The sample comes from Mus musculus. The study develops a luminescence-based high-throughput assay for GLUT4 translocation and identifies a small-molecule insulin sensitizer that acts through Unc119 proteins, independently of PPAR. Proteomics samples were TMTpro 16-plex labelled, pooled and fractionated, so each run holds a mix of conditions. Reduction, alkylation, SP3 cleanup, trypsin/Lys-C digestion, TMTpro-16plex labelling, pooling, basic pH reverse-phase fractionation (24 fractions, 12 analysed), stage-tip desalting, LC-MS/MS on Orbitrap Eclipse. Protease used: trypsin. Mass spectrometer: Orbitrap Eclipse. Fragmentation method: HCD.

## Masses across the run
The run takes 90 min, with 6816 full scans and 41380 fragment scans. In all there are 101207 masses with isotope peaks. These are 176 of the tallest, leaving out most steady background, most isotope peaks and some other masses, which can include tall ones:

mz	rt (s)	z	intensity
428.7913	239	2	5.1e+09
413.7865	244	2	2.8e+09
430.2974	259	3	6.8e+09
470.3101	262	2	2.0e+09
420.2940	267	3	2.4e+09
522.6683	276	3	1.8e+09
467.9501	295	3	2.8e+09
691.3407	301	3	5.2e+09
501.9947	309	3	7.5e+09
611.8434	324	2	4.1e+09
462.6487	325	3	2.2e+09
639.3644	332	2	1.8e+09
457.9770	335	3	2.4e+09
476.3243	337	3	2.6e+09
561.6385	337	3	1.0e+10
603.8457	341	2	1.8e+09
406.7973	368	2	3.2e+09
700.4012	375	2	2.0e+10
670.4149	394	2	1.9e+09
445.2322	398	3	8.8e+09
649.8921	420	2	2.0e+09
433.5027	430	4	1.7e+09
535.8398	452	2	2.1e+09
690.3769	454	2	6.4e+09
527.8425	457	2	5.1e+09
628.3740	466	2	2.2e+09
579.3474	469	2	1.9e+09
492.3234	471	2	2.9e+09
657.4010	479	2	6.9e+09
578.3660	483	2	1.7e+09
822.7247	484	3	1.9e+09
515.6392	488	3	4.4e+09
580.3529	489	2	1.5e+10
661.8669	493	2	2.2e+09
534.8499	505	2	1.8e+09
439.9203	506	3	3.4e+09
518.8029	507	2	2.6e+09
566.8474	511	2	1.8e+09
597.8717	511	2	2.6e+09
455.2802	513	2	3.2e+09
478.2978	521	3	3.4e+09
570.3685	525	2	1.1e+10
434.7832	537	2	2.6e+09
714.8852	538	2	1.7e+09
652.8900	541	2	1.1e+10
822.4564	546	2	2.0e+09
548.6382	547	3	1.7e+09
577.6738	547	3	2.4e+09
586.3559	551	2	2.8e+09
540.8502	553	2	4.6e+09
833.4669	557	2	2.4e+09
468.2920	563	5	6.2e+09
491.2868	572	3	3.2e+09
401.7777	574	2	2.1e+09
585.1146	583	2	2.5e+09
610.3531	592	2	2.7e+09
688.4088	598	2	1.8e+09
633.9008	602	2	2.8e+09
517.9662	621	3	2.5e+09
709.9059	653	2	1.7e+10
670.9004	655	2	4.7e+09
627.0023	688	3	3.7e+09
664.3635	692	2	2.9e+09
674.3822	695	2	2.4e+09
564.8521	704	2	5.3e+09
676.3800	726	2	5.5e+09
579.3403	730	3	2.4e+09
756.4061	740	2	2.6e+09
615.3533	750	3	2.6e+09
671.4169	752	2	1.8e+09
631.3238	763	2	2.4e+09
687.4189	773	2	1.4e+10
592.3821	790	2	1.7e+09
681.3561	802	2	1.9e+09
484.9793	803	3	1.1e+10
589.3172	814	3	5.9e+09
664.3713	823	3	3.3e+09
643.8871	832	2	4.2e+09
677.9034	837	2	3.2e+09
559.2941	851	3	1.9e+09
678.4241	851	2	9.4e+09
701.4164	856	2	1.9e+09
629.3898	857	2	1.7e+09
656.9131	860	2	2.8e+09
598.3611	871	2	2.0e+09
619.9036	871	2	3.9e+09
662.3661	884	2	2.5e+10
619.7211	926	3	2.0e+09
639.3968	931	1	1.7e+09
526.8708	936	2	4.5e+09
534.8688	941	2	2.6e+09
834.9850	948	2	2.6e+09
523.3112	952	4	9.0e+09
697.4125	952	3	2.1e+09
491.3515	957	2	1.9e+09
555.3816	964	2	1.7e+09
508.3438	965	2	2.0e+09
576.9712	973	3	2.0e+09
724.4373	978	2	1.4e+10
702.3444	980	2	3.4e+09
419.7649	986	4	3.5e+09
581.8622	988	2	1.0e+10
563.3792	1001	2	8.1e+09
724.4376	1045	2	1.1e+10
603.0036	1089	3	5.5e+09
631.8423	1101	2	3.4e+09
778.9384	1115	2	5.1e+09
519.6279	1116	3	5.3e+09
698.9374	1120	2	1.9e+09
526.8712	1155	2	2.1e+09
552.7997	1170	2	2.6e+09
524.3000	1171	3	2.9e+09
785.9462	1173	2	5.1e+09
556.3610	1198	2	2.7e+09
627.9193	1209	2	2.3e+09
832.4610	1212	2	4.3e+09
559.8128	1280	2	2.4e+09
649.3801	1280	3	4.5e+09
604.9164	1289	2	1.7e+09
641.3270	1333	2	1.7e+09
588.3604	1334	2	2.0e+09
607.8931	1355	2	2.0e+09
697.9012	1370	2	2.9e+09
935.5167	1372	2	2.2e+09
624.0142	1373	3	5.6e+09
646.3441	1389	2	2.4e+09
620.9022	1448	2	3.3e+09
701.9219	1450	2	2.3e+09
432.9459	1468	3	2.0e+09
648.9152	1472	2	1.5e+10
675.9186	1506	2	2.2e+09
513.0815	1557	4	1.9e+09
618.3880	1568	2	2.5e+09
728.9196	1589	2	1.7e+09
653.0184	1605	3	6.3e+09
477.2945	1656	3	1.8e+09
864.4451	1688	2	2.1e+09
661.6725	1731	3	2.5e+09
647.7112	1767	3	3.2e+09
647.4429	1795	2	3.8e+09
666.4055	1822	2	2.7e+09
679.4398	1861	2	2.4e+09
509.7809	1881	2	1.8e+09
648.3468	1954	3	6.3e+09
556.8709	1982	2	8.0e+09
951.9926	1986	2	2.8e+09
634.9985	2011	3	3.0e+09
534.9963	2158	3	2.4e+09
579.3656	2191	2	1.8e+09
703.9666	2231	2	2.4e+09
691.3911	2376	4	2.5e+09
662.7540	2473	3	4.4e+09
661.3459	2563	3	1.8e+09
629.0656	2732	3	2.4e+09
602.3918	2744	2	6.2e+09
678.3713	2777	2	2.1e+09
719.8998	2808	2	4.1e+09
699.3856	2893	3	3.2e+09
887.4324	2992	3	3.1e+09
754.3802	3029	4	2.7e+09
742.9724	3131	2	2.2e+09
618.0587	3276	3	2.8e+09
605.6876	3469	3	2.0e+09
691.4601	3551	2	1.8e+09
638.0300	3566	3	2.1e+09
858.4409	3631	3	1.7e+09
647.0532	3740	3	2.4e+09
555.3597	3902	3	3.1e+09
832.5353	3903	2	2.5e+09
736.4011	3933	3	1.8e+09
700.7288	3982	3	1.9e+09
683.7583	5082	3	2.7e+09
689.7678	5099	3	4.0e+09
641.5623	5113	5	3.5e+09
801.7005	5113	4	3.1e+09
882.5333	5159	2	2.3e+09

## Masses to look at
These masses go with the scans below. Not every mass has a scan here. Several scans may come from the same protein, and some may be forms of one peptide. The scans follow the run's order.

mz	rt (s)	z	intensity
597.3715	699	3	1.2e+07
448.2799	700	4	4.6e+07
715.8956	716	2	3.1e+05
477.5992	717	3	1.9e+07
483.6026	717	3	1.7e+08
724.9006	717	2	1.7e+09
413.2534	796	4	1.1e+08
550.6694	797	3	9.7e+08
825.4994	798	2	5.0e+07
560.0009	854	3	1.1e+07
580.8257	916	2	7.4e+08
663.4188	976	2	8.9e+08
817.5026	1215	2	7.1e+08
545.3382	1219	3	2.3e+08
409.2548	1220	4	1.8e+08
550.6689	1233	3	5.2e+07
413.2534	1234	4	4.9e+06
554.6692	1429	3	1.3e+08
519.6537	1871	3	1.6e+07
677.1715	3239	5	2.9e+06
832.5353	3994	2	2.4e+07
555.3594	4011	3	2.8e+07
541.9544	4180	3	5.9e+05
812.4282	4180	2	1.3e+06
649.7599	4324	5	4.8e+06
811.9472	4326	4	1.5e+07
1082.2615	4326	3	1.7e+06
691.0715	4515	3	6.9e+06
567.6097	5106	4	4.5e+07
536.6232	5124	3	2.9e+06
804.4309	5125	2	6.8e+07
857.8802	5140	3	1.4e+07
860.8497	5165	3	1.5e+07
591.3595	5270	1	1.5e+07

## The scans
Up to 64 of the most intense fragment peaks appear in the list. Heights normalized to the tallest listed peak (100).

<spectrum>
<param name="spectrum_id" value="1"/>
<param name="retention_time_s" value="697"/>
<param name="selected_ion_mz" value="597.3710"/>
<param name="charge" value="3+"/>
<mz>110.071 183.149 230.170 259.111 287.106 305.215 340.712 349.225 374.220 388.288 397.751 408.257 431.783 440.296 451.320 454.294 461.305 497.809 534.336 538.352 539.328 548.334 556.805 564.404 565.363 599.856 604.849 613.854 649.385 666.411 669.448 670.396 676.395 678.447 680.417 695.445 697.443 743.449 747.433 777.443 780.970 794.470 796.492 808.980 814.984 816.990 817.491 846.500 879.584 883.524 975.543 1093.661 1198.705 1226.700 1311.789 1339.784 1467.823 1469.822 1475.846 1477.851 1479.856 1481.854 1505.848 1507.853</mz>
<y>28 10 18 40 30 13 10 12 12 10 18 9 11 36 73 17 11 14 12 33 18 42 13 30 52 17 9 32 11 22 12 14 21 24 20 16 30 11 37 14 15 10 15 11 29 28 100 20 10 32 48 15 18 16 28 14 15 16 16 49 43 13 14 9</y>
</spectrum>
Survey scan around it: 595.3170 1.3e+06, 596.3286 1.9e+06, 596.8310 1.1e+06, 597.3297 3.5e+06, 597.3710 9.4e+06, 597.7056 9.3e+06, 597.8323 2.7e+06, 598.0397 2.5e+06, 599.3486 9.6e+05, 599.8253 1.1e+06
Sequence: (tmtpro)-RVHPISTMIK(tmtpro)
Confidence in the match: 99%
Annotated peaks: 451.320 (y1+); 548.334 (b7++); 613.854 (b8++); 883.524 (y5+); 697.443 (b3+); 564.404 (y2+); 110.071 (Imm-H); 1311.789 (y9-H2O+); 680.417 (b3-NH3+); 1198.705 (a8+); 539.328 (b7-H2O++); 397.751 (b4++); 454.294 (b5++); 1226.700 (b8+); 695.445 (y3+); 796.492 (y4+); 1093.661 (y7+); 497.809 (b6++); 670.396 (b9++); 1339.784 (b9+); 305.215 (whole tag); 669.448 (a3+); 349.225 (b3++); 340.712 (b3-NH3++); 604.849 (b8-H2O++)

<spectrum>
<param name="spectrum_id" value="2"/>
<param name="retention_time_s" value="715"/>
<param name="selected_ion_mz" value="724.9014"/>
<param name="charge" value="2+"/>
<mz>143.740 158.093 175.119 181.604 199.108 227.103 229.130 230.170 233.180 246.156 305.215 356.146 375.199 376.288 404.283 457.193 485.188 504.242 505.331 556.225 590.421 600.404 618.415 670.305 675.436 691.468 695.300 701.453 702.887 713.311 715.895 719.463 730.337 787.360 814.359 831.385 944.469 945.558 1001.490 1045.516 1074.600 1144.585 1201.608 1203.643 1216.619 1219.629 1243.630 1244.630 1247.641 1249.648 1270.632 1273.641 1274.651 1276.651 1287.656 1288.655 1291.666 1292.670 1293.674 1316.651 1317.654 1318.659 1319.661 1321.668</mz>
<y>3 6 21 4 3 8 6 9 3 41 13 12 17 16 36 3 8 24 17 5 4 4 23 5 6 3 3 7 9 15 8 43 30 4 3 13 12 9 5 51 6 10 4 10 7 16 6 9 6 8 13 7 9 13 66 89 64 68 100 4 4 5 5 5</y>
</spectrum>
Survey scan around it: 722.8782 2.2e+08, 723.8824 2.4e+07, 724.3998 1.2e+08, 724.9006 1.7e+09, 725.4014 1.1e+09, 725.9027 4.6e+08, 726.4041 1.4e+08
Sequence: (tmtpro)-VTLTPEEEAR
Confidence in the match: 99%
Annotated peaks: 1045.516 (y9+); 719.463 (b4+); 246.156 (y2+); 404.283 (b1+); 730.337 (y6+); 504.242 (y4+); 618.415 (b3+); 175.119 (y1+); 375.199 (y3+); 505.331 (b2+); 376.288 (a1+); 713.311 (y6-NH3+); 831.385 (y7+); 305.215 (whole tag); 944.469 (y8+); 356.146 (internal PEE); 1203.643 (b8+); 945.558 (b6+); 485.188 (internal PEEE); 715.895 (prec-H2O++); 227.103 (internal PE); 701.453 (b4-H2O+); 1074.600 (b7+); 229.130 (y2-NH3+); 158.093 (y1-NH3+); 556.225 (internal PEEEA); 590.421 (a3+); 600.404 (b3-H2O+); 814.359 (y7-NH3+); 457.193 (internal TPEE); 199.108 (internal TP); 691.468 (a4+)

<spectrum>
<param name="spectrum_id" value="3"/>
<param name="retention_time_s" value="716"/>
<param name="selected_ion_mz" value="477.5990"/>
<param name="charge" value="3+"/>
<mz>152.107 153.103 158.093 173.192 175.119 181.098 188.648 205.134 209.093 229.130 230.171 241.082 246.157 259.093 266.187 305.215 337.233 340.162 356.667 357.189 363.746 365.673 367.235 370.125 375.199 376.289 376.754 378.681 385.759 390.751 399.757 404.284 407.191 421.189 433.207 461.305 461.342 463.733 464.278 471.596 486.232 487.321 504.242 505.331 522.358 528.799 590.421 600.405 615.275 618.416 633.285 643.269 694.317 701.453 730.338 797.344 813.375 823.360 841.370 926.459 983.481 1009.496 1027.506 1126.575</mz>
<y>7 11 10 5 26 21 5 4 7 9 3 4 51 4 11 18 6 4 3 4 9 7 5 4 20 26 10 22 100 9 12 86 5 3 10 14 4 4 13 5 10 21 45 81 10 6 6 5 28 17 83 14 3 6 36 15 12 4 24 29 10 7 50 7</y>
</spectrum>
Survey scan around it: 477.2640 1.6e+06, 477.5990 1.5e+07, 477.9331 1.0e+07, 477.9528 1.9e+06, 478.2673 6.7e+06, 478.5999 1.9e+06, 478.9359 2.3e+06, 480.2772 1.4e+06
Compared with scan 2, the neutral mass is about 18.01 Da lighter. The peaks in common include that scan's b1+, b2+, b3+, y1+, y2+, y3+, y4+ and y6+. Moved by the same mass: that scan's b4+ to 701.453, y7+ to 813.375, y8+ to 926.459, y9+ to 1027.506.
Sequence: (tmtpro)-VTLT(-h2o)PEEEAR
Confidence in the match: 90%
Annotated peaks: 404.284 (b1+); 633.285 (y5+); 505.331 (b2+); 246.157 (y2+); 1027.506 (y9+); 504.242 (y4+); 730.338 (y6+); 926.459 (y8+); 615.275 (y5-H2O+); 376.289 (a1+); 175.119 (y1+); 487.321 (b2-H2O+); 181.098 (internal T(-h2o)P); 375.199 (y3+); 305.215 (whole tag); 618.416 (b3+); 813.375 (y7+); 153.103 (internal T(-h2o)P-CO); 158.093 (y1-NH3+); 486.232 (y4-H2O+); 229.130 (y2-NH3+); 365.673 (y6++); 1009.496 (y9-H2O+); 701.453 (b4+); 590.421 (a3+); 600.405 (b3-H2O+); 471.596 (prec-H2O+++); 407.191 (y7++); 241.082 (internal EE-H2O); 259.093 (internal EE); 463.733 (y8++); 357.189 (y3-H2O+); 356.667 (y6-H2O++)

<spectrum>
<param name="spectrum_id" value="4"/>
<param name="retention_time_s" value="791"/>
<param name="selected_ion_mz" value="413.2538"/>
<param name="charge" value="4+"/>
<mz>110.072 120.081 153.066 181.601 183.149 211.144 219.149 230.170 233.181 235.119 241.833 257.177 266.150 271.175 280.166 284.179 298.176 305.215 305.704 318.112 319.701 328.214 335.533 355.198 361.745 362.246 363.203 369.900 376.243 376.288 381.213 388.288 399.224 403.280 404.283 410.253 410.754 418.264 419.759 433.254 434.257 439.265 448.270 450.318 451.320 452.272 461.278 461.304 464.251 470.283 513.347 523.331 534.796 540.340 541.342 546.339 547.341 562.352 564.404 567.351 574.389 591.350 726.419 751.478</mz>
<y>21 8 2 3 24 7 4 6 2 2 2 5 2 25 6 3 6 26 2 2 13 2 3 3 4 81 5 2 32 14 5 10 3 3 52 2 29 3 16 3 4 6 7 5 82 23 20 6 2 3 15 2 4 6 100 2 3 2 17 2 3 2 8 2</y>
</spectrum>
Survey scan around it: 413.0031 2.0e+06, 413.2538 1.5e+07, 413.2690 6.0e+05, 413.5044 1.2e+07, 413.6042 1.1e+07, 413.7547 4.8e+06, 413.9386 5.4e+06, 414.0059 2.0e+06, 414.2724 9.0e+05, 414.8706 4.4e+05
Sequence: (tmtpro)-VHPISTM(ox)IK(tmtpro)
Confidence in the match: 99%
Annotated peaks: 541.342 (b2+); 451.320 (y1+); 404.283 (b1+); 376.243 (b4++); 410.754 (b5-H2O++); 305.215 (whole tag); 271.175 (b2++); 183.149 (internal PI-CO); 110.072 (Imm-H); 461.278 (b6-H2O++); 564.404 (y2+); 419.759 (b5++); 513.347 (a2+); 376.288 (a1+); 319.701 (b3++); 211.144 (internal PI); 280.166 (internal PIS-H2O); 298.176 (internal PIS); 534.796 (b7-H2O++); 470.283 (b6++); 399.224 (internal PIST); 751.478 (b4+); 523.331 (b2-H2O+); 235.119 (internal HP)

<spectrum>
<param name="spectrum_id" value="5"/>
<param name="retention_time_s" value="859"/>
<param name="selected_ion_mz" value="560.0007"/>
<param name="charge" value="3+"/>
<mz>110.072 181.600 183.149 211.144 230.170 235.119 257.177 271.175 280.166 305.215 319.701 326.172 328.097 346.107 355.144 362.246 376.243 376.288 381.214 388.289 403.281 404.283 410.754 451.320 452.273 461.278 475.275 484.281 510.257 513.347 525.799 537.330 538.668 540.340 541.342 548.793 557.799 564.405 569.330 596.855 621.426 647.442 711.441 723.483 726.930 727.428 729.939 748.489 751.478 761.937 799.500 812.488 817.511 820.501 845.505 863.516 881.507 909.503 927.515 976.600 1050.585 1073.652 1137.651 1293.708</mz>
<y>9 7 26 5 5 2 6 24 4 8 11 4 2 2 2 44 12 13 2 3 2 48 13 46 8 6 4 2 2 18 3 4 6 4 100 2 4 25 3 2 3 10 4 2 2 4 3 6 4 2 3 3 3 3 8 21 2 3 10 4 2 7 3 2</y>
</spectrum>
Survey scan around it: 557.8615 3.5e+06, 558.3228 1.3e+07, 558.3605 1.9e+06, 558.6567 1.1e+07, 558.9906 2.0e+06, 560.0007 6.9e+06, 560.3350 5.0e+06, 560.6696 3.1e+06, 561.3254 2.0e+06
Relative to scan 4, the neutral mass is about 27.99 Da heavier. The peaks in common include scan 4's b1+, b2+, b2++, b3++, b4+, b4++, y1+ and y2+. Shifted by that mass, divided by the ion's charge: scan 4's b6++ to 484.281.
Sequence: (tmtpro)-VHPIS(fo)TM(ox)IK(tmtpro)
Confidence in the match: 65%
Next best: (tmtpro)-VHPIST(fo)M(ox)IK(tmtpro) [20%]
Annotated peaks for the leading candidate: 541.342 (b2+); 404.283 (b1+); 451.320 (y1+); 183.149 (internal PI-CO); 564.405 (y2+); 271.175 (b2++); 863.516 (y5-CH4SO+); 513.347 (a2+); 376.288 (a1+); 376.243 (b4++); 319.701 (b3++); 927.515 (y5+); 647.442 (y3-CH4SO+); 110.072 (Imm-H); 305.215 (whole tag); 1073.652 (y7-CH4SO+); 748.489 (y4-CH4SO+); 538.668 (prec-CH4SO+++); 211.144 (internal PI); 557.799 (b7++); 326.172 (internal PIS(fo)); 751.478 (b4+); 976.600 (y6-CH4SO+); 711.441 (y3+); 475.275 (b6-H2O++); 537.330 (y7-CH4SO++); 569.330 (y7++); 909.503 (y5-H2O+); 812.488 (y4+); 1137.651 (y7+); 484.281 (b6++); 548.793 (b7-H2O++); 1050.585 (b7-CH4SO+); 235.119 (internal HP); 723.483 (a4+)

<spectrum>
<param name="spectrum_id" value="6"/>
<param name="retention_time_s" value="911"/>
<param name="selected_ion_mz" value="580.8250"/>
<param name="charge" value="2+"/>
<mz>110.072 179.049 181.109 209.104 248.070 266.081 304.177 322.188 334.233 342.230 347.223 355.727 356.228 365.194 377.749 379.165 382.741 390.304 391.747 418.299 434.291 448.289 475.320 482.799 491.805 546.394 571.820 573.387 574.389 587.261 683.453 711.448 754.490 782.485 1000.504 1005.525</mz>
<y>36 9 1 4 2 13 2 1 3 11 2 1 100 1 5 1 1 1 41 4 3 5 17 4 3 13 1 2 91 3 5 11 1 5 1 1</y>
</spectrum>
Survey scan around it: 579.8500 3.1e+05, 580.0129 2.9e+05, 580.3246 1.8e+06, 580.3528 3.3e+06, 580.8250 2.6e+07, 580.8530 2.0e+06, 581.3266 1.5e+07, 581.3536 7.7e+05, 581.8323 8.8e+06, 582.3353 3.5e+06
Sequence: (tmtpro)-LGVHALSC(cam)
Confidence in the match: 99%
Annotated peaks: 356.228 (b4++); 574.389 (b3+); 391.747 (b5++); 110.072 (Imm-H); 475.320 (b2+); 266.081 (y2+); 546.394 (a3+); 711.448 (b4+); 179.049 (y1+); 683.453 (a4+); 448.289 (b6++); 782.485 (b5+); 482.799 (b7-H2O++); 209.104 (internal HA); 418.299 (b1+); 587.261 (y5+); 491.805 (b7++); 248.070 (y2-H2O+); 347.223 (b4-H2O++); 754.490 (a5+); 322.188 (internal HAL); 379.165 (y3+); 571.820 (prec-H2O++); 390.304 (a1+); 382.741 (b5-H2O++); 181.109 (internal HA-CO); 365.194 (internal GVHA)

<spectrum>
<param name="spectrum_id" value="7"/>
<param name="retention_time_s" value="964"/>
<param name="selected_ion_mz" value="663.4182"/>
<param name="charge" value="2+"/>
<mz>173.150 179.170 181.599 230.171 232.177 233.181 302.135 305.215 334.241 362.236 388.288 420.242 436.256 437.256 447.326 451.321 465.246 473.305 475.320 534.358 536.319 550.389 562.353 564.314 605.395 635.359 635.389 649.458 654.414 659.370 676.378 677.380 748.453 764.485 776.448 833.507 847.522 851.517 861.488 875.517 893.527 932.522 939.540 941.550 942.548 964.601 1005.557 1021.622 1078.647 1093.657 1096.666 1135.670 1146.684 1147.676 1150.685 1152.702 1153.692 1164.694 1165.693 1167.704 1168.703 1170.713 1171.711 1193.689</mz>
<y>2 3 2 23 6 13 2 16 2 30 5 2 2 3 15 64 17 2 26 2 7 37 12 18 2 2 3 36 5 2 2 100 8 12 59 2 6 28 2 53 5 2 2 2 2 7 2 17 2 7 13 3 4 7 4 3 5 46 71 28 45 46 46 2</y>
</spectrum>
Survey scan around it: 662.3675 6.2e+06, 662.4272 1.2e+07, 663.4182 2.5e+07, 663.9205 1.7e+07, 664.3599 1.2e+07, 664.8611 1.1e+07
Sequence: (tmtpro)-GISDVVK(tmtpro)
Confidence in the match: 99%
Annotated peaks: 677.380 (b4+); 451.321 (y1+); 776.448 (b5+); 875.517 (b6+); 550.389 (y2+); 649.458 (y3+); 362.236 (b1+); 851.517 (y5+); 475.320 (b2+); 305.215 (whole tag); 447.326 (a2+); 562.353 (b3+); 764.485 (y4+); 748.453 (a5+); 964.601 (y6+); 847.522 (a6+); 654.414 (prec-H2O++); 659.370 (b4-H2O+); 334.241 (a1+); 302.135 (internal SDV); 833.507 (y5-H2O+); 534.358 (a3+)

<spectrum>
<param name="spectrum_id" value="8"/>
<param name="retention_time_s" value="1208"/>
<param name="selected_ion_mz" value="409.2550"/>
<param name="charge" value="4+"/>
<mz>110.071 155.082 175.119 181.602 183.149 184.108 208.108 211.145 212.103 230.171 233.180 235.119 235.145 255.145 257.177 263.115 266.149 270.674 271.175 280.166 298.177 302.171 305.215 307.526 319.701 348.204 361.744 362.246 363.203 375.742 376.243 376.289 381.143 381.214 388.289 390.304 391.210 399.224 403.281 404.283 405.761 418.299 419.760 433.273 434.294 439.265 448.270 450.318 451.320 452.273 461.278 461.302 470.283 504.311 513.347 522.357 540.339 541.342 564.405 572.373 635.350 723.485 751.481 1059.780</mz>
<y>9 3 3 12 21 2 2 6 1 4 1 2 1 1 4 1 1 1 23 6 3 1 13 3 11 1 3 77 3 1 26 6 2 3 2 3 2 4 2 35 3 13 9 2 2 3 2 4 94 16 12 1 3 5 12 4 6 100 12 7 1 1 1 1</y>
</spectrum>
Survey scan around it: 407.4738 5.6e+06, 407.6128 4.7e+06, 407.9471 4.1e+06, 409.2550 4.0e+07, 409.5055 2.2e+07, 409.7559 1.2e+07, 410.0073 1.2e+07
Compared with scan 4, the neutral mass is about 16.00 Da lighter. Recurring here: scan 4's b2++, b3++, b4+, b4++, b5++, b6++, y1+ and y2+.
Sequence: (tmtpro)-VHPISTMIK(tmtpro)
Confidence in the match: 99%
Annotated peaks: 541.342 (b2+); 451.320 (y1+); 404.283 (b1+); 376.243 (b4++); 271.175 (b2++); 183.149 (internal PI-CO); 305.215 (whole tag); 513.347 (a2+); 461.278 (b6-H2O++); 564.405 (y2+); 319.701 (b3++); 110.071 (Imm-H); 419.760 (b5++); 280.166 (internal PIS-H2O); 211.145 (internal PI); 376.289 (a1+); 399.224 (internal PIST); 470.283 (b6++); 298.177 (internal PIS); 235.119 (internal HP); 434.294 (y1-NH3+); 348.204 (internal HPI); 751.481 (b4+); 302.171 (internal IST); 723.485 (a4+)

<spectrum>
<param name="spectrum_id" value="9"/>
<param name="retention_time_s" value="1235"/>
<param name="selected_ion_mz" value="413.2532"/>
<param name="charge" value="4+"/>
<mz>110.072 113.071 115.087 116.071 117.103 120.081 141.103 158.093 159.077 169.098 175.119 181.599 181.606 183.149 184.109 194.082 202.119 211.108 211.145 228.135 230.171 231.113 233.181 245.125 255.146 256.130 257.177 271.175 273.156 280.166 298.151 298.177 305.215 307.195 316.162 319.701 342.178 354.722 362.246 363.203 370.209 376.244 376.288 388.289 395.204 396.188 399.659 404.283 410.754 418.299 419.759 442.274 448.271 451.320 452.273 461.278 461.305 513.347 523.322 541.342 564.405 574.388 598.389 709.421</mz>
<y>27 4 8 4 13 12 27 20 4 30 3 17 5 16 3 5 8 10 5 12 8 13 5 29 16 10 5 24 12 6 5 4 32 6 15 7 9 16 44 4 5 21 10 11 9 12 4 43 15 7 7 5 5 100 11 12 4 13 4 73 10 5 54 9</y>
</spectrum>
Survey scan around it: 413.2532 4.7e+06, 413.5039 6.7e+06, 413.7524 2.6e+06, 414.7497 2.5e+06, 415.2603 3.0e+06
The same precursor as scan 4, but 7 min later. Recurring here: scan 4's b1+, b2+, b2++, b3++, b4++, b5++, y1+ and y2+.
Sequence: (tmtpro)-VHPISTM(ox)IK(tmtpro)
Confidence in the match: 99%
Annotated peaks: 451.320 (y1+); 541.342 (b2+); 404.283 (b1+); 305.215 (whole tag); 110.072 (Imm-H); 271.175 (b2++); 376.244 (b4++); 410.754 (b5-H2O++); 513.347 (a2+); 461.278 (b6-H2O++); 376.288 (a1+); 564.405 (y2+); 319.701 (b3++); 419.759 (b5++); 280.166 (internal PIS-H2O); 298.177 (internal PIS)

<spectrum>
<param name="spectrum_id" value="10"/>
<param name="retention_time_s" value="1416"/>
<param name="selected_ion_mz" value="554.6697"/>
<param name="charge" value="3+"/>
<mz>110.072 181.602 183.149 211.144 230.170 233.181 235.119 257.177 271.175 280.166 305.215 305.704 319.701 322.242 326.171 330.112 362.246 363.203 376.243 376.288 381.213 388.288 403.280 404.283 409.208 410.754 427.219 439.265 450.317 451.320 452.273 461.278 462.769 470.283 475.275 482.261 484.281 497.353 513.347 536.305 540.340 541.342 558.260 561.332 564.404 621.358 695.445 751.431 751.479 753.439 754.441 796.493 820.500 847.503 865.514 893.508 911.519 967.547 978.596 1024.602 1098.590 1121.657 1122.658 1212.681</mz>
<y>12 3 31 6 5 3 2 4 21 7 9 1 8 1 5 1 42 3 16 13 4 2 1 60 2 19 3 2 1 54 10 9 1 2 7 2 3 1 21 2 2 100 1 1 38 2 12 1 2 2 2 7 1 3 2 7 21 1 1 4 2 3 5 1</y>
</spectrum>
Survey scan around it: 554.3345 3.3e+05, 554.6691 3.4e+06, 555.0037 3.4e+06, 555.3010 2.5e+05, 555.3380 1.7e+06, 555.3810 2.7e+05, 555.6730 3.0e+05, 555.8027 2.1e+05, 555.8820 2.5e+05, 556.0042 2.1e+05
Against scan 8, this peptide measures about 28.00 Da heavier. The peaks in common include scan 8's b1+, b2+, b2++, b3++, b4+, b4++, y1+ and y2+. Moved by the same mass, divided by the ion's charge: that scan's b6++ to 484.281.
Sequence: (tmtpro)-VHPIS(fo)TMIK(tmtpro)
Confidence in the match: 80%
Next best: (tmtpro)-VHPIST(fo)MIK(tmtpro) [10%]
Annotated peaks for the leading candidate: 541.342 (b2+); 404.283 (b1+); 451.320 (y1+); 564.404 (y2+); 183.149 (internal PI-CO); 271.175 (b2++); 911.519 (y5+); 513.347 (a2+); 376.243 (b4++); 376.288 (a1+); 695.445 (y3+); 110.072 (Imm-H); 305.215 (whole tag); 319.701 (b3++); 796.493 (y4+); 893.508 (y5-H2O+); 475.275 (b6-H2O++); 211.144 (internal PI); 1122.658 (y7+ isotope); 326.171 (internal PIS(fo)); 1024.602 (y6+); 1121.657 (y7+); 427.219 (internal PIS(fo)T); 484.281 (b6++); 235.119 (internal HP); 751.479 (b4+); 1098.590 (b7+); 967.547 (b6+); 558.260 (internal PIS(fo)TM); 561.332 (y7++)

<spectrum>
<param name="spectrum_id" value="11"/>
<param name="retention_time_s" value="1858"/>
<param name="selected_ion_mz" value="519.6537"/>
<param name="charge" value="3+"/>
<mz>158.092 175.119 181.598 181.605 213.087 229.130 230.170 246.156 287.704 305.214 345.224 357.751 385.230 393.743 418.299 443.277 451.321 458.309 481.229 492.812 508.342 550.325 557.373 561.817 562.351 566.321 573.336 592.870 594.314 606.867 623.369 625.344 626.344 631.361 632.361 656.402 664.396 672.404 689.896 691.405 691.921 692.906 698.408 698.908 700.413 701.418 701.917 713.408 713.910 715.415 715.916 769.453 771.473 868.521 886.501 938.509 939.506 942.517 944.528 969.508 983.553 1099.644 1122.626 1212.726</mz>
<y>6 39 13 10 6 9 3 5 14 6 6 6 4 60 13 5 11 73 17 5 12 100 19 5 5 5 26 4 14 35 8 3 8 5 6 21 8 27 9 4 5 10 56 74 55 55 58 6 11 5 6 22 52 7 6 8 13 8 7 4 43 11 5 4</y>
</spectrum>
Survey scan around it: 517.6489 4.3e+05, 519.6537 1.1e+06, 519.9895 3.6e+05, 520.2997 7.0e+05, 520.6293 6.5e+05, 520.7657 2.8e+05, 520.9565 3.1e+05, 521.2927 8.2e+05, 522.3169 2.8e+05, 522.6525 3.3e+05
Sequence: (tmtpro)-IRPDVVDIVAR
Confidence in the match: 99%
Annotated peaks: 550.325 (b7++); 458.309 (y4+); 393.743 (b4++); 771.473 (y7+); 983.553 (y9+); 175.119 (y1+); 606.867 (b8++); 672.404 (y6+); 573.336 (y5+); 769.453 (b4-NH3+); 656.402 (b9++); 557.373 (b2-NH3+); 287.704 (b2++); 418.299 (b1+); 1099.644 (b7+); 229.130 (y2-NH3+); 868.521 (b5-NH3+); 158.092 (y1-NH3+); 886.501 (y8+); 213.087 (internal PD); 345.224 (y3+); 305.214 (whole tag); 691.921 (b10++); 443.277 (b5++); 1122.626 (y10-NH3+); 561.817 (y10-NH3++); 492.812 (b6++); 246.156 (y2+); 385.230 (b4-NH3++); 1212.726 (b8+)

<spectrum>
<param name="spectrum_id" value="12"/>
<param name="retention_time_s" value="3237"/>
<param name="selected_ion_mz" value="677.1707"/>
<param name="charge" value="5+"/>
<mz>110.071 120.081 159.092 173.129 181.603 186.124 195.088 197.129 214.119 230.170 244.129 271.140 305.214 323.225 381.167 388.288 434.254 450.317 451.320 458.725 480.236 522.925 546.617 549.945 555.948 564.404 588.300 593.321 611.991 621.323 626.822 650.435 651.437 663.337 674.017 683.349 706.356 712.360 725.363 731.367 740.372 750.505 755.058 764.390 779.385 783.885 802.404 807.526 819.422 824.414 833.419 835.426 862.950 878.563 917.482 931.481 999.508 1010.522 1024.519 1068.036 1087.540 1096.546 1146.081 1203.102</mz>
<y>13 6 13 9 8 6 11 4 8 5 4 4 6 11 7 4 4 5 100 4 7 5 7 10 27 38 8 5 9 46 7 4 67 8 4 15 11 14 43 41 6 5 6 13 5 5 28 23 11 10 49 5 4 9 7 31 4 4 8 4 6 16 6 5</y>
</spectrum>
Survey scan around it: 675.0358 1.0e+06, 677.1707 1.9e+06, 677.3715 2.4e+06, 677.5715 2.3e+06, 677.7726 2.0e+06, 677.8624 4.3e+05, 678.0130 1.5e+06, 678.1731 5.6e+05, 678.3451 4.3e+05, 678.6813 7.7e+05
Sequence: (tmtpro)-HGWVLGEHGDSSVPVWSGVNVAGVSLK(tmtpro)
Confidence in the match: 99%
Annotated peaks: 451.320 (y1+); 651.437 (y3+); 833.419 (b13++); 621.323 (b15+++); 731.367 (b18+++); 564.404 (y2+); 931.481 (b15++); 802.404 (b20+++); 555.948 (b13+++); 807.526 (y5+); 1096.546 (b18++); 683.349 (b16+++); 712.360 (b17+++); 764.390 (b19+++); 159.092 (Imm-W); 110.071 (Imm-H); 195.088 (internal HG); 824.414 (b13-H2O++); 878.563 (y6+); 214.119 (internal VN); 588.300 (b14+++); 1024.519 (b16++); 186.124 (internal VN-CO); 305.214 (whole tag); 1146.081 (b19++); 1087.540 (b18-H2O++); 740.372 (b11++); 1203.102 (b20++); 835.426 (b21+++); 783.885 (b12++); 522.925 (b12+++); 750.505 (y4+); 244.129 (internal SGV); 271.140 (internal GVN); 197.129 (internal VP); 1068.036 (b17++)

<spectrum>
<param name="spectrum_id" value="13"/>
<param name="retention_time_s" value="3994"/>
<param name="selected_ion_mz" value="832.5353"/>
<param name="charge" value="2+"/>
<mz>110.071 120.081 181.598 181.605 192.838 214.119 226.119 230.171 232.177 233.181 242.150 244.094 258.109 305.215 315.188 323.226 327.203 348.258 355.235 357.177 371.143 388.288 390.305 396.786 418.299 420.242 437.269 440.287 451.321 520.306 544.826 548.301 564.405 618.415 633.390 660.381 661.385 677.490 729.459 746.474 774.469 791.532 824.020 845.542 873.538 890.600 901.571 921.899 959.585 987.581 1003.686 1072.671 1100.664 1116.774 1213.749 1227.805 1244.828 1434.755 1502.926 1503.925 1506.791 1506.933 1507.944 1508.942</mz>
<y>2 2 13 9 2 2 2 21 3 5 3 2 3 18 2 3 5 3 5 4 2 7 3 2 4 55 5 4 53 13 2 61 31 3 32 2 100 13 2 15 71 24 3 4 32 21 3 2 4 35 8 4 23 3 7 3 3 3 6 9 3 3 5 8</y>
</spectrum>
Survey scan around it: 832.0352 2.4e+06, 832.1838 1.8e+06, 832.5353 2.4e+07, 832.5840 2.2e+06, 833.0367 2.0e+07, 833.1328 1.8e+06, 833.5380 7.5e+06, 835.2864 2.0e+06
Sequence: (tmtpro)-DQLIVNLLK(tmtpro)
Confidence in the match: 99%
Annotated peaks: 661.385 (b3+); 774.469 (b4+); 548.301 (b2+); 420.242 (b1+); 451.321 (y1+); 987.581 (b6+); 633.390 (a3+); 873.538 (b5+); 564.405 (y2+); 791.532 (y4+); 1100.664 (b7+); 890.600 (y5+); 305.215 (whole tag); 746.474 (a4+); 520.306 (a2+); 677.490 (y3+); 1003.686 (y6+); 1213.749 (b8+); 327.203 (internal IVN); 355.235 (internal QLI); 1072.671 (a7+); 440.287 (internal LIVN); 845.542 (a5+); 959.585 (a6+); 242.150 (internal QL); 1116.774 (y7+); 1227.805 (y8-NH3+); 824.020 (prec-NH3++); 1244.828 (y8+); 214.119 (internal VN)

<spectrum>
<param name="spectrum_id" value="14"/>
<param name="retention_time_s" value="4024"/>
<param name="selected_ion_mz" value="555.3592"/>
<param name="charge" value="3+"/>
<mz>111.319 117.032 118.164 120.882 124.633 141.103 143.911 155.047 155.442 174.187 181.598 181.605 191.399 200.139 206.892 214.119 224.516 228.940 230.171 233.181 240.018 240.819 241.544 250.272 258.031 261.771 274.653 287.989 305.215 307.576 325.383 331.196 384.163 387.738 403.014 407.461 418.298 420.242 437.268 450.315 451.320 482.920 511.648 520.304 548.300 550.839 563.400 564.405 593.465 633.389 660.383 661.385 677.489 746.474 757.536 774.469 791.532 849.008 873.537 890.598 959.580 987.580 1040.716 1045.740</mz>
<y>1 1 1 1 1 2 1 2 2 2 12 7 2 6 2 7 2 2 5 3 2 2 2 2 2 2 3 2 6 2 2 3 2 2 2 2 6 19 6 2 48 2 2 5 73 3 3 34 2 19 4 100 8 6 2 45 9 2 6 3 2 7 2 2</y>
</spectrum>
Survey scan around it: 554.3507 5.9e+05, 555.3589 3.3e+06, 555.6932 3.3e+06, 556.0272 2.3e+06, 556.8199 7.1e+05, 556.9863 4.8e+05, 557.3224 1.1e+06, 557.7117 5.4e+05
The same neutral mass as scan 13, in a different charge state and at about the same time. Recurring here: scan 13's b4+, b5+, b6+, y1+, y2+, y3+, y4+ and y5+.
Sequence: (tmtpro)-DQLIVNLLK(tmtpro)
Confidence in the match: 99%
Annotated peaks: 661.385 (b3+); 548.300 (b2+); 451.320 (y1+); 774.469 (b4+); 564.405 (y2+); 420.242 (b1+); 633.389 (a3+); 791.532 (y4+); 677.489 (y3+); 214.119 (internal VN); 987.580 (b6+); 746.474 (a4+); 873.537 (b5+); 305.215 (whole tag); 520.304 (a2+); 890.598 (y5+); 959.580 (a6+)

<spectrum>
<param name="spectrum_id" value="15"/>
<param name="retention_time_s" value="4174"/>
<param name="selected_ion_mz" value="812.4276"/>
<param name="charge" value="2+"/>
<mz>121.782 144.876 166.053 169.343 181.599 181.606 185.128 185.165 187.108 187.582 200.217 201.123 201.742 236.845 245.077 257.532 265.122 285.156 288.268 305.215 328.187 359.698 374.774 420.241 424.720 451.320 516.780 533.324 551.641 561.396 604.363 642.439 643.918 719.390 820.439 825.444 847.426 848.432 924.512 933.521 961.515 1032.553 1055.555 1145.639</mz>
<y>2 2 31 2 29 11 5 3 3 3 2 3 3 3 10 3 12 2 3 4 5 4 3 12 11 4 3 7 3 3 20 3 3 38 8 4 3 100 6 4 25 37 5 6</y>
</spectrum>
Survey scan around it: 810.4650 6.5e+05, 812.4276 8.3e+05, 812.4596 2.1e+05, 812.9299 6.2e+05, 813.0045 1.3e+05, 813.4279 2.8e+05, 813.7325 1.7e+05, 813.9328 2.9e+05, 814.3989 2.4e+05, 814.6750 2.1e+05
Sequence: (tmtpro)-DLADELALVDVM(ox)
Confidence in the match: 99%
Annotated peaks: 848.432 (b5+); 719.390 (b4+); 1032.553 (b7+); 166.053 (y1+); 961.515 (b6+); 604.363 (b3+); 420.241 (b1+); 265.122 (y2+); 245.077 (internal DE); 820.439 (a5+); 533.324 (b2+); 1145.639 (b8+); 185.128 (internal LA); 328.187 (internal LVD); 933.521 (a6+); 305.215 (whole tag); 201.123 (y2-CH4SO+)

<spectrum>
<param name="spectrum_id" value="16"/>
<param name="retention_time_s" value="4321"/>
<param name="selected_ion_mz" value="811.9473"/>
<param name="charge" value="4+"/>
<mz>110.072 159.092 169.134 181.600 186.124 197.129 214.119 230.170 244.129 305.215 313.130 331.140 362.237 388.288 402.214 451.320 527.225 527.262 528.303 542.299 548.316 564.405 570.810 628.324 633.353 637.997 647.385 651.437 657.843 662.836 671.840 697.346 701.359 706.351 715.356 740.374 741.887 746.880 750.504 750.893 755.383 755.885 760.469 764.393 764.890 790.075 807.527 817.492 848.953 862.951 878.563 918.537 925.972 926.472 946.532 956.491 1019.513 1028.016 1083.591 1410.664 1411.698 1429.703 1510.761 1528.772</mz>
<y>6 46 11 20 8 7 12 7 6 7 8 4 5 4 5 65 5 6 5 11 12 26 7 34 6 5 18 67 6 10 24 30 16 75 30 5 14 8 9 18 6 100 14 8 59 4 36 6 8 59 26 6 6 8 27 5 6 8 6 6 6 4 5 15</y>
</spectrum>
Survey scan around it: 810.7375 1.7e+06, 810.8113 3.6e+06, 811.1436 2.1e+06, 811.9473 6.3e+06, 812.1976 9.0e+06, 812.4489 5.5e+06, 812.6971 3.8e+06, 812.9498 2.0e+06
Against scan 12, the neutral mass is about 137.06 Da lighter. Shared peaks include scan 12's y1+, y2+, y3+, y4+, y5+ and y6+. Shifted by that mass, divided by the ion's charge: scan 12's b11++ to 671.840 (b10++ here), b12++ to 715.356 (b11++ here), b13++ to 764.890 (b12++ here), b15++ to 862.951 (b14++ here), b18++ to 1028.016 (b17++ here).
Sequence: (tmtpro)-GWVLGEHGDSSVPVWSGVNVAGVSLK(tmtpro)
Confidence in the match: 99%
Annotated peaks: 755.885 (b12-H2O++); 706.351 (b11-H2O++); 651.437 (y3+); 451.320 (y1+); 764.890 (b12++); 862.951 (b14++); 159.092 (Imm-W); 807.527 (y5+); 628.324 (b9++); 715.356 (b11++); 946.532 (b6+); 878.563 (y6+); 564.405 (y2+); 671.840 (b10++); 647.385 (b3+); 1528.772 (b12+); 760.469 (b4+); 548.316 (b2+); 214.119 (internal VN); 542.299 (b7++); 169.134 (internal VP-CO); 662.836 (b10-H2O++); 750.504 (y4+); 313.130 (internal WSG-H2O); 186.124 (internal VN-CO); 1028.016 (b17++); 570.810 (b8++); 197.129 (internal VP); 305.215 (whole tag); 817.492 (b5+); 110.072 (Imm-H); 244.129 (internal SGV); 1083.591 (b7+); 527.262 (internal PVWSG); 918.537 (a6+); 1411.698 (b11-H2O+); 1510.761 (b12-H2O+); 362.237 (b1+); 331.140 (internal WSG); 1429.703 (b11+)

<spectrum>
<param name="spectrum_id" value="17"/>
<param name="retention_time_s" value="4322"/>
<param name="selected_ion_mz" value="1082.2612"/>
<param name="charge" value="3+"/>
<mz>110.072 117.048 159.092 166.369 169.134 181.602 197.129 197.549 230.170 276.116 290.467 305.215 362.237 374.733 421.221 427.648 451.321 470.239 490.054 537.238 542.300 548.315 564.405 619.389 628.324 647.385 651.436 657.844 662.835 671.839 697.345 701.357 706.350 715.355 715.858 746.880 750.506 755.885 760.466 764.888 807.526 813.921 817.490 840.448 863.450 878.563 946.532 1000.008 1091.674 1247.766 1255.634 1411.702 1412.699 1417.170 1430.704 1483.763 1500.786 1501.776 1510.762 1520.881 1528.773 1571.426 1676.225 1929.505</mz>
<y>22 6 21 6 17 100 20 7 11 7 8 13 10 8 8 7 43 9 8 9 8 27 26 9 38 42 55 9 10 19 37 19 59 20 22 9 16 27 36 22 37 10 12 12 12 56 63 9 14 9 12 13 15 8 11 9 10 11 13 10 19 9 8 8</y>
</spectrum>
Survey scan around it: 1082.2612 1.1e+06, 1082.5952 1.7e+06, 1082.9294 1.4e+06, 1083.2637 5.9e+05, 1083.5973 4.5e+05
The same neutral mass as scan 16, in a different charge state and at about the same time. Recurring here: that scan's b12+, b12++, y1+, y2+, y3+, y4+, y5+ and y6+.
Sequence: (tmtpro)-GWVLGEHGDSSVPVWSGVNVAGVSLK(tmtpro)
Confidence in the match: 99%
Annotated peaks: 946.532 (b6+); 706.350 (b11-H2O++); 878.563 (y6+); 651.436 (y3+); 451.321 (y1+); 647.385 (b3+); 628.324 (b9++); 807.526 (y5+); 760.466 (b4+); 548.315 (b2+); 755.885 (b12-H2O++); 564.405 (y2+); 715.858 (b11++ isotope); 110.072 (Imm-H); 764.888 (b12++); 159.092 (Imm-W); 715.355 (b11++); 197.129 (internal VP); 1528.773 (b12+); 671.839 (b10++); 169.134 (internal VP-CO); 750.506 (y4+); 1412.699 (b11-H2O+ isotope); 1091.674 (y8+); 1510.762 (b12-H2O+); 1411.702 (b11-H2O+); 305.215 (whole tag); 817.490 (b5+); 1255.634 (b9+); 1500.786 (a12+); 1520.881 (y12+); 662.835 (b10-H2O++); 362.237 (b1+); 619.389 (a3+); 470.239 (internal PVWS); 1247.766 (y10+); 542.300 (b7++)

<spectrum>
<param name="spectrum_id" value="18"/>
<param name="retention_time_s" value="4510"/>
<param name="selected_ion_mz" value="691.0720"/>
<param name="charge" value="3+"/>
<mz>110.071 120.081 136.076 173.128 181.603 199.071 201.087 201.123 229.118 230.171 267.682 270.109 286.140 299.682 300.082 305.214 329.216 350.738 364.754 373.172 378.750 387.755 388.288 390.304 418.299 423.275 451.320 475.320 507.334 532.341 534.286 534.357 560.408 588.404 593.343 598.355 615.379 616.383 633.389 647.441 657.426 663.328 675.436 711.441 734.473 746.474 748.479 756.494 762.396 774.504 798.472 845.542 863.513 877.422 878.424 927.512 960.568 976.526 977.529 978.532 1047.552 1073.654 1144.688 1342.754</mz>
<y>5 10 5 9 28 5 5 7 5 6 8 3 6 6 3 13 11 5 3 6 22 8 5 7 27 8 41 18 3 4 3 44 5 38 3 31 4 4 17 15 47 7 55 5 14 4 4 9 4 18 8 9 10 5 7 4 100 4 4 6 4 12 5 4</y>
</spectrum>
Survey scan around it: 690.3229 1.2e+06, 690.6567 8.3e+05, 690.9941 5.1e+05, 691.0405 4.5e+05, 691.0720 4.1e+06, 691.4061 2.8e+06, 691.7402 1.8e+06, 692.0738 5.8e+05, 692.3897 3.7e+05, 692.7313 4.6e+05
Sequence: (tmtpro)-IGLSVADLAESIM(ox)K(tmtpro)
Confidence in the match: 99%
Annotated peaks: 960.568 (b7+); 675.436 (b4+); 657.426 (b4-H2O+); 534.357 (y2-CH4SO+); 451.320 (y1+); 588.404 (b3+); 598.355 (y2+); 418.299 (b1+); 475.320 (b2+); 774.504 (b5+); 647.441 (a4+); 734.473 (y4-CH4SO+); 305.214 (whole tag); 1073.654 (b8+); 863.513 (y5-CH4SO+); 756.494 (b5-H2O+); 173.128 (internal LS-CO); 845.542 (b6+); 798.472 (y4+); 267.682 (y2-CH4SO++); 201.123 (internal LS); 390.304 (a1+); 299.682 (y2++); 373.172 (internal SVAD); 286.140 (internal VAD); 1144.688 (b9+); 201.087 (internal AE); 560.408 (a3+); 229.118 (internal DL); 711.441 (y3+); 1342.754 (b11-H2O+); 927.512 (y5+)

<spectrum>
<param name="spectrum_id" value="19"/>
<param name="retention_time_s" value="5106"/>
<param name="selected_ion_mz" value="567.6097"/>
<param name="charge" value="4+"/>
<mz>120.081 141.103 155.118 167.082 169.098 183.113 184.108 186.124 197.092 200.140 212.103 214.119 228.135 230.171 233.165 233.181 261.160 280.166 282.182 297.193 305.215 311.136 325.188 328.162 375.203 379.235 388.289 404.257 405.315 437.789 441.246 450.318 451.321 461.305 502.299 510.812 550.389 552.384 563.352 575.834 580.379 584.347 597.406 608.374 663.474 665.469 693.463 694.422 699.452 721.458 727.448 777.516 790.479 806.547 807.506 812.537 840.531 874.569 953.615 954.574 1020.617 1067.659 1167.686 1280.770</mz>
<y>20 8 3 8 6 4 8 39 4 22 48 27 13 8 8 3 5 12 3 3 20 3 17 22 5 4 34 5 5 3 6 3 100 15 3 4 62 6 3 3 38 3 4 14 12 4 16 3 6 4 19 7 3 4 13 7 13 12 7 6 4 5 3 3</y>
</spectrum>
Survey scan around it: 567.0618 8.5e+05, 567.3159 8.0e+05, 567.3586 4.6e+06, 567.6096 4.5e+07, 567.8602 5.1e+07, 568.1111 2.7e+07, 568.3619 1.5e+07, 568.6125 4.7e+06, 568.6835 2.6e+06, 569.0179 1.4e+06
Sequence: NVNIFK(tmtpro)FIIPNIVK(tmtpro)
Confidence in the match: 99%
Annotated peaks: 451.321 (y1+); 550.389 (y2+); 212.103 (internal PN); 186.124 (a2+); 580.379 (internal FK(tmtpro)); 214.119 (b2+); 328.162 (b3+); 200.140 (internal NI-CO); 305.215 (whole tag); 120.081 (Imm-F); 727.448 (internal FK(tmtpro)F); 325.188 (internal IPN); 693.463 (internal IFK(tmtpro)); 840.531 (internal IFK(tmtpro)F); 228.135 (internal NI); 807.506 (internal NIFK(tmtpro)); 663.474 (y3+); 874.569 (y5+); 233.165 (internal IF-CO); 184.108 (internal PN-CO); 777.516 (y4+); 441.246 (b4+); 552.384 (internal FK(tmtpro)-CO); 261.160 (internal IF); 375.203 (internal NIF); 510.812 (b6++); 806.547 (internal K(tmtpro)FII); 1020.617 (b6+); 197.092 (b2-NH3+); 575.834 (b7-NH3++); 311.136 (b3-NH3+); 584.347 (b7++); 437.789 (y5++); 502.299 (b6-NH3++); 1167.686 (b7+); 563.352 (prec-NH3++++); 1280.770 (b8+)

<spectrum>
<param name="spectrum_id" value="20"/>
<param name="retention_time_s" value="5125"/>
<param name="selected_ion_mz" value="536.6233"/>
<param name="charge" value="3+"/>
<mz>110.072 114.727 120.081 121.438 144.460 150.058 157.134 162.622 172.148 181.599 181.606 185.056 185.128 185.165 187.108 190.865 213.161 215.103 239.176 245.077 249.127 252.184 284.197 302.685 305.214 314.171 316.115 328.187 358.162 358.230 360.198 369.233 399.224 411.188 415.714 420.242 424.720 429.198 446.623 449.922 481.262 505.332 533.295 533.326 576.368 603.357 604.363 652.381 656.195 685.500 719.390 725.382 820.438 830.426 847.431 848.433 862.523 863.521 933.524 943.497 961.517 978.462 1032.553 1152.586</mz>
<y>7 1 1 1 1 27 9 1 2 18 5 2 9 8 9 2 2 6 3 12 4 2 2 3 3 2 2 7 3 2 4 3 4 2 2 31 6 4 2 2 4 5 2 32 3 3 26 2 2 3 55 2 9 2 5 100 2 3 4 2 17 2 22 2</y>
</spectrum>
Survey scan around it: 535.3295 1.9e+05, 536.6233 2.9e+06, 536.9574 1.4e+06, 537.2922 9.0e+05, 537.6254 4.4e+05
Against scan 15, the neutral mass is about 15.99 Da lighter. The peaks in common include that scan's b1+, b2+, b3+, b4+, b5+, b6+ and b7+. Moved by the same mass: that scan's y1+ to 150.058, y2+ to 249.127.
Sequence: (tmtpro)-DLADELALVDVM
Confidence in the match: 99%
Annotated peaks: 848.433 (b5+); 719.390 (b4+); 533.326 (b2+); 420.242 (b1+); 150.058 (y1+); 604.363 (b3+); 1032.553 (b7+); 961.517 (b6+); 245.077 (internal DE); 820.438 (a5+); 185.128 (internal LA); 187.108 (internal VD-CO); 157.134 (internal LA-CO); 185.165 (internal LV-CO); 328.187 (internal LVD); 215.103 (internal VD); 505.332 (a2+); 933.524 (a6+); 399.224 (internal ALVD); 249.127 (y2+); 429.198 (internal LADE); 358.162 (internal DEL); 576.368 (a3+); 305.214 (whole tag); 830.426 (b5-H2O+); 314.171 (internal ELA); 316.115 (internal ADE); 284.197 (internal ALV); 213.161 (internal LV)

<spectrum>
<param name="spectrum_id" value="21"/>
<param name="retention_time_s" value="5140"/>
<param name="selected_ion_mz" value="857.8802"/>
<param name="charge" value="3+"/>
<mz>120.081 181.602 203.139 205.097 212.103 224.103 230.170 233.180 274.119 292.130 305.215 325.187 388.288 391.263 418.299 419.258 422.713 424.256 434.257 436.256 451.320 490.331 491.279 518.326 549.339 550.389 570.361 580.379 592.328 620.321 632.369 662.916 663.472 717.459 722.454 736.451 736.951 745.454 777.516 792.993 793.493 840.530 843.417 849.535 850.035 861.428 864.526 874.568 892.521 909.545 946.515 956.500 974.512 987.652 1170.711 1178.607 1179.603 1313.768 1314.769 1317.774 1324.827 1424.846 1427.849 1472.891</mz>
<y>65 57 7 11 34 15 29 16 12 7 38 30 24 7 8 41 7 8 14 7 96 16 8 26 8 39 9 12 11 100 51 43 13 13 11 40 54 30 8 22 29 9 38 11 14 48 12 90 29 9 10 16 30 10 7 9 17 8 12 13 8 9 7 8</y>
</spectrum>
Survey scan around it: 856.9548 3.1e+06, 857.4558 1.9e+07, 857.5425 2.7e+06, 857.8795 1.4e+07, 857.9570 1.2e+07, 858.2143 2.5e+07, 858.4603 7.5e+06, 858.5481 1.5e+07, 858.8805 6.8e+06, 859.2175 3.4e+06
Relative to scan 19, this peptide measures about 304.21 Da heavier. Shared peaks include that scan's y1+, y2+, y3+, y4+ and y5+. Moved by the same mass, divided by the ion's charge: scan 19's b2+ to 518.326, b3+ to 632.369, b4+ to 745.454, b6+ to 1324.827, b6++ to 662.916.
Sequence: (tmtpro)-NVNIFK(tmtpro)FIIPNIVK(tmtpro)
Confidence in the match: 99%
Annotated peaks: 451.320 (y1+); 874.568 (y5+); 120.081 (Imm-F); 736.951 (b7++ isotope); 632.369 (b3+); 662.916 (b6++); 419.258 (b1+); 736.451 (b7++); 550.389 (y2+); 305.215 (whole tag); 212.103 (internal PN); 325.187 (internal IPN); 745.454 (b4+); 793.493 (b8++ isotope); 892.521 (b5+); 518.326 (b2+); 792.993 (b8++); 490.331 (a2+); 850.035 (b9++ isotope); 663.472 (y3+); 717.459 (a4+); 580.379 (internal FK(tmtpro)); 864.526 (a5+); 849.535 (b9++); 987.652 (y6+); 840.530 (b9-H2O++); 1324.827 (b6+); 424.256 (internal PNIV); 777.516 (y4+); 391.263 (a1+)

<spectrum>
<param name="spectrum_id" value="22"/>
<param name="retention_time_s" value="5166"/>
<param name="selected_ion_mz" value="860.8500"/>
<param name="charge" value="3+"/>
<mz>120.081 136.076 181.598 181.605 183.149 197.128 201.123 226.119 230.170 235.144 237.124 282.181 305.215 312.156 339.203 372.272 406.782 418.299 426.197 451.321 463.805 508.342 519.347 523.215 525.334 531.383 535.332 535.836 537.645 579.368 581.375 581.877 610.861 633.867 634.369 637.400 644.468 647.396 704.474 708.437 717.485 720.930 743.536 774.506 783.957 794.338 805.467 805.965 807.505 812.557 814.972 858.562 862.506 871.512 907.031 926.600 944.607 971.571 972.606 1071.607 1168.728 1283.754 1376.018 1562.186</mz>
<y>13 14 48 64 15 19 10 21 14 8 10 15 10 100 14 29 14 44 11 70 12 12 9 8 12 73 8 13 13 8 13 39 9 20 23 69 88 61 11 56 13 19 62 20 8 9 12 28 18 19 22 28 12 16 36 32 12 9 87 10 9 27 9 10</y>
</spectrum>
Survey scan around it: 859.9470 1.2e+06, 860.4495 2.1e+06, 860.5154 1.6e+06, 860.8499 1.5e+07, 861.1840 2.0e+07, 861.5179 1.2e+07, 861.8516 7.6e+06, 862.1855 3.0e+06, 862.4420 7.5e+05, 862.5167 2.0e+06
Sequence: (tmtpro)-LLIVS(fo)NPVDILTYVAWK(tmtpro)
Confidence in the match: 85%
Annotated peaks: 312.156 (internal PVD); 644.468 (b3+); 972.606 (b6+); 531.383 (b2+); 451.321 (y1+); 637.400 (y2+); 743.536 (b4+); 708.437 (y3+); 418.299 (b1+); 858.562 (b5+); 1283.754 (b9+); 197.128 (internal PV); 807.505 (y4+); 136.076 (Imm-Y); 944.607 (a6+); 426.197 (internal VS(fo)NP); 1071.607 (y6+); 305.215 (whole tag); 1168.728 (b8+)

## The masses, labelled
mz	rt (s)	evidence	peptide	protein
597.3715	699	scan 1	(tmtpro)-RVHPISTMIK(tmtpro)	Ldha
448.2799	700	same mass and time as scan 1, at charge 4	(tmtpro)-RVHPISTMIK(tmtpro)	Ldha
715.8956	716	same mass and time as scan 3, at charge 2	(tmtpro)-VTLT(-h2o)PEEEAR	Ldha
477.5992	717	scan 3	(tmtpro)-VTLT(-h2o)PEEEAR	Ldha
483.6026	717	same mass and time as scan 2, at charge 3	(tmtpro)-VTLTPEEEAR	Ldha
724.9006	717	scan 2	(tmtpro)-VTLTPEEEAR	Ldha
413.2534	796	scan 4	(tmtpro)-VHPISTM(ox)IK(tmtpro)	Ldha
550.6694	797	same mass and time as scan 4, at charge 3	(tmtpro)-VHPISTM(ox)IK(tmtpro)	Ldha
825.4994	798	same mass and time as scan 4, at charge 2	(tmtpro)-VHPISTM(ox)IK(tmtpro)	Ldha
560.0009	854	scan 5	(tmtpro)-VHPIS(fo)TM(ox)IK(tmtpro) (site uncertain)	Ldha
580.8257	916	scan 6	(tmtpro)-LGVHALSC(cam)	Ldha
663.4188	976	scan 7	(tmtpro)-GISDVVK(tmtpro)	Ldha
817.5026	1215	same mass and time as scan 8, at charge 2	(tmtpro)-VHPISTMIK(tmtpro)	Ldha
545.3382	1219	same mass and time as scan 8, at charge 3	(tmtpro)-VHPISTMIK(tmtpro)	Ldha
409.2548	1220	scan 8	(tmtpro)-VHPISTMIK(tmtpro)	Ldha
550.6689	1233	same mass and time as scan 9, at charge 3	(tmtpro)-VHPISTM(ox)IK(tmtpro)	Ldha
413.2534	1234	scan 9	(tmtpro)-VHPISTM(ox)IK(tmtpro)	Ldha
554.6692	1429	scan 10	(tmtpro)-VHPIS(fo)TMIK(tmtpro) (site uncertain)	Ldha
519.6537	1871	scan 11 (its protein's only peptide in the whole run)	(tmtpro)-IRPDVVDIVAR	Mocs1 (rests on one peptide)
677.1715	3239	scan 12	(tmtpro)-HGWVLGEHGDSSVPVWSGVNVAGVSLK(tmtpro)	Ldha
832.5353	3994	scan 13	(tmtpro)-DQLIVNLLK(tmtpro)	Ldha
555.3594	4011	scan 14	(tmtpro)-DQLIVNLLK(tmtpro)	Ldha
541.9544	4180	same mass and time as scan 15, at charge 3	(tmtpro)-DLADELALVDVM(ox)	Ldha
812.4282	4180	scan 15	(tmtpro)-DLADELALVDVM(ox)	Ldha
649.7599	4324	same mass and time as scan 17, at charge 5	(tmtpro)-GWVLGEHGDSSVPVWSGVNVAGVSLK(tmtpro)	Ldha
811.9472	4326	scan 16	(tmtpro)-GWVLGEHGDSSVPVWSGVNVAGVSLK(tmtpro)	Ldha
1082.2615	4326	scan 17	(tmtpro)-GWVLGEHGDSSVPVWSGVNVAGVSLK(tmtpro)	Ldha
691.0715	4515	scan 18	(tmtpro)-IGLSVADLAESIM(ox)K(tmtpro)	Ldha
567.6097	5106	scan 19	NVNIFK(tmtpro)FIIPNIVK(tmtpro)	Ldha
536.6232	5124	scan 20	(tmtpro)-DLADELALVDVM	Ldha
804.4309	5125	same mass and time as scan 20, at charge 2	(tmtpro)-DLADELALVDVM	Ldha
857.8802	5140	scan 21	(tmtpro)-NVNIFK(tmtpro)FIIPNIVK(tmtpro)	Ldha
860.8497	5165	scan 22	(tmtpro)-LLIVS(fo)NPVDILTYVAWK(tmtpro)	Ldha
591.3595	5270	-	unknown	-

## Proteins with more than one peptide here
- Scans 1, 2, 3, 4, 5, 6, 7, 8, 9, 10, 12, 13, 14, 15, 16, 17, 18, 19, 20, 21 and 22: 12 peptides of L-lactate dehydrogenase A chain (Ldha, P06151). These scans cover residues 6-14, 43-54, 113-126, 133-149, 178-212, 252-265, 269-278 and 299-315 of its 332 residues.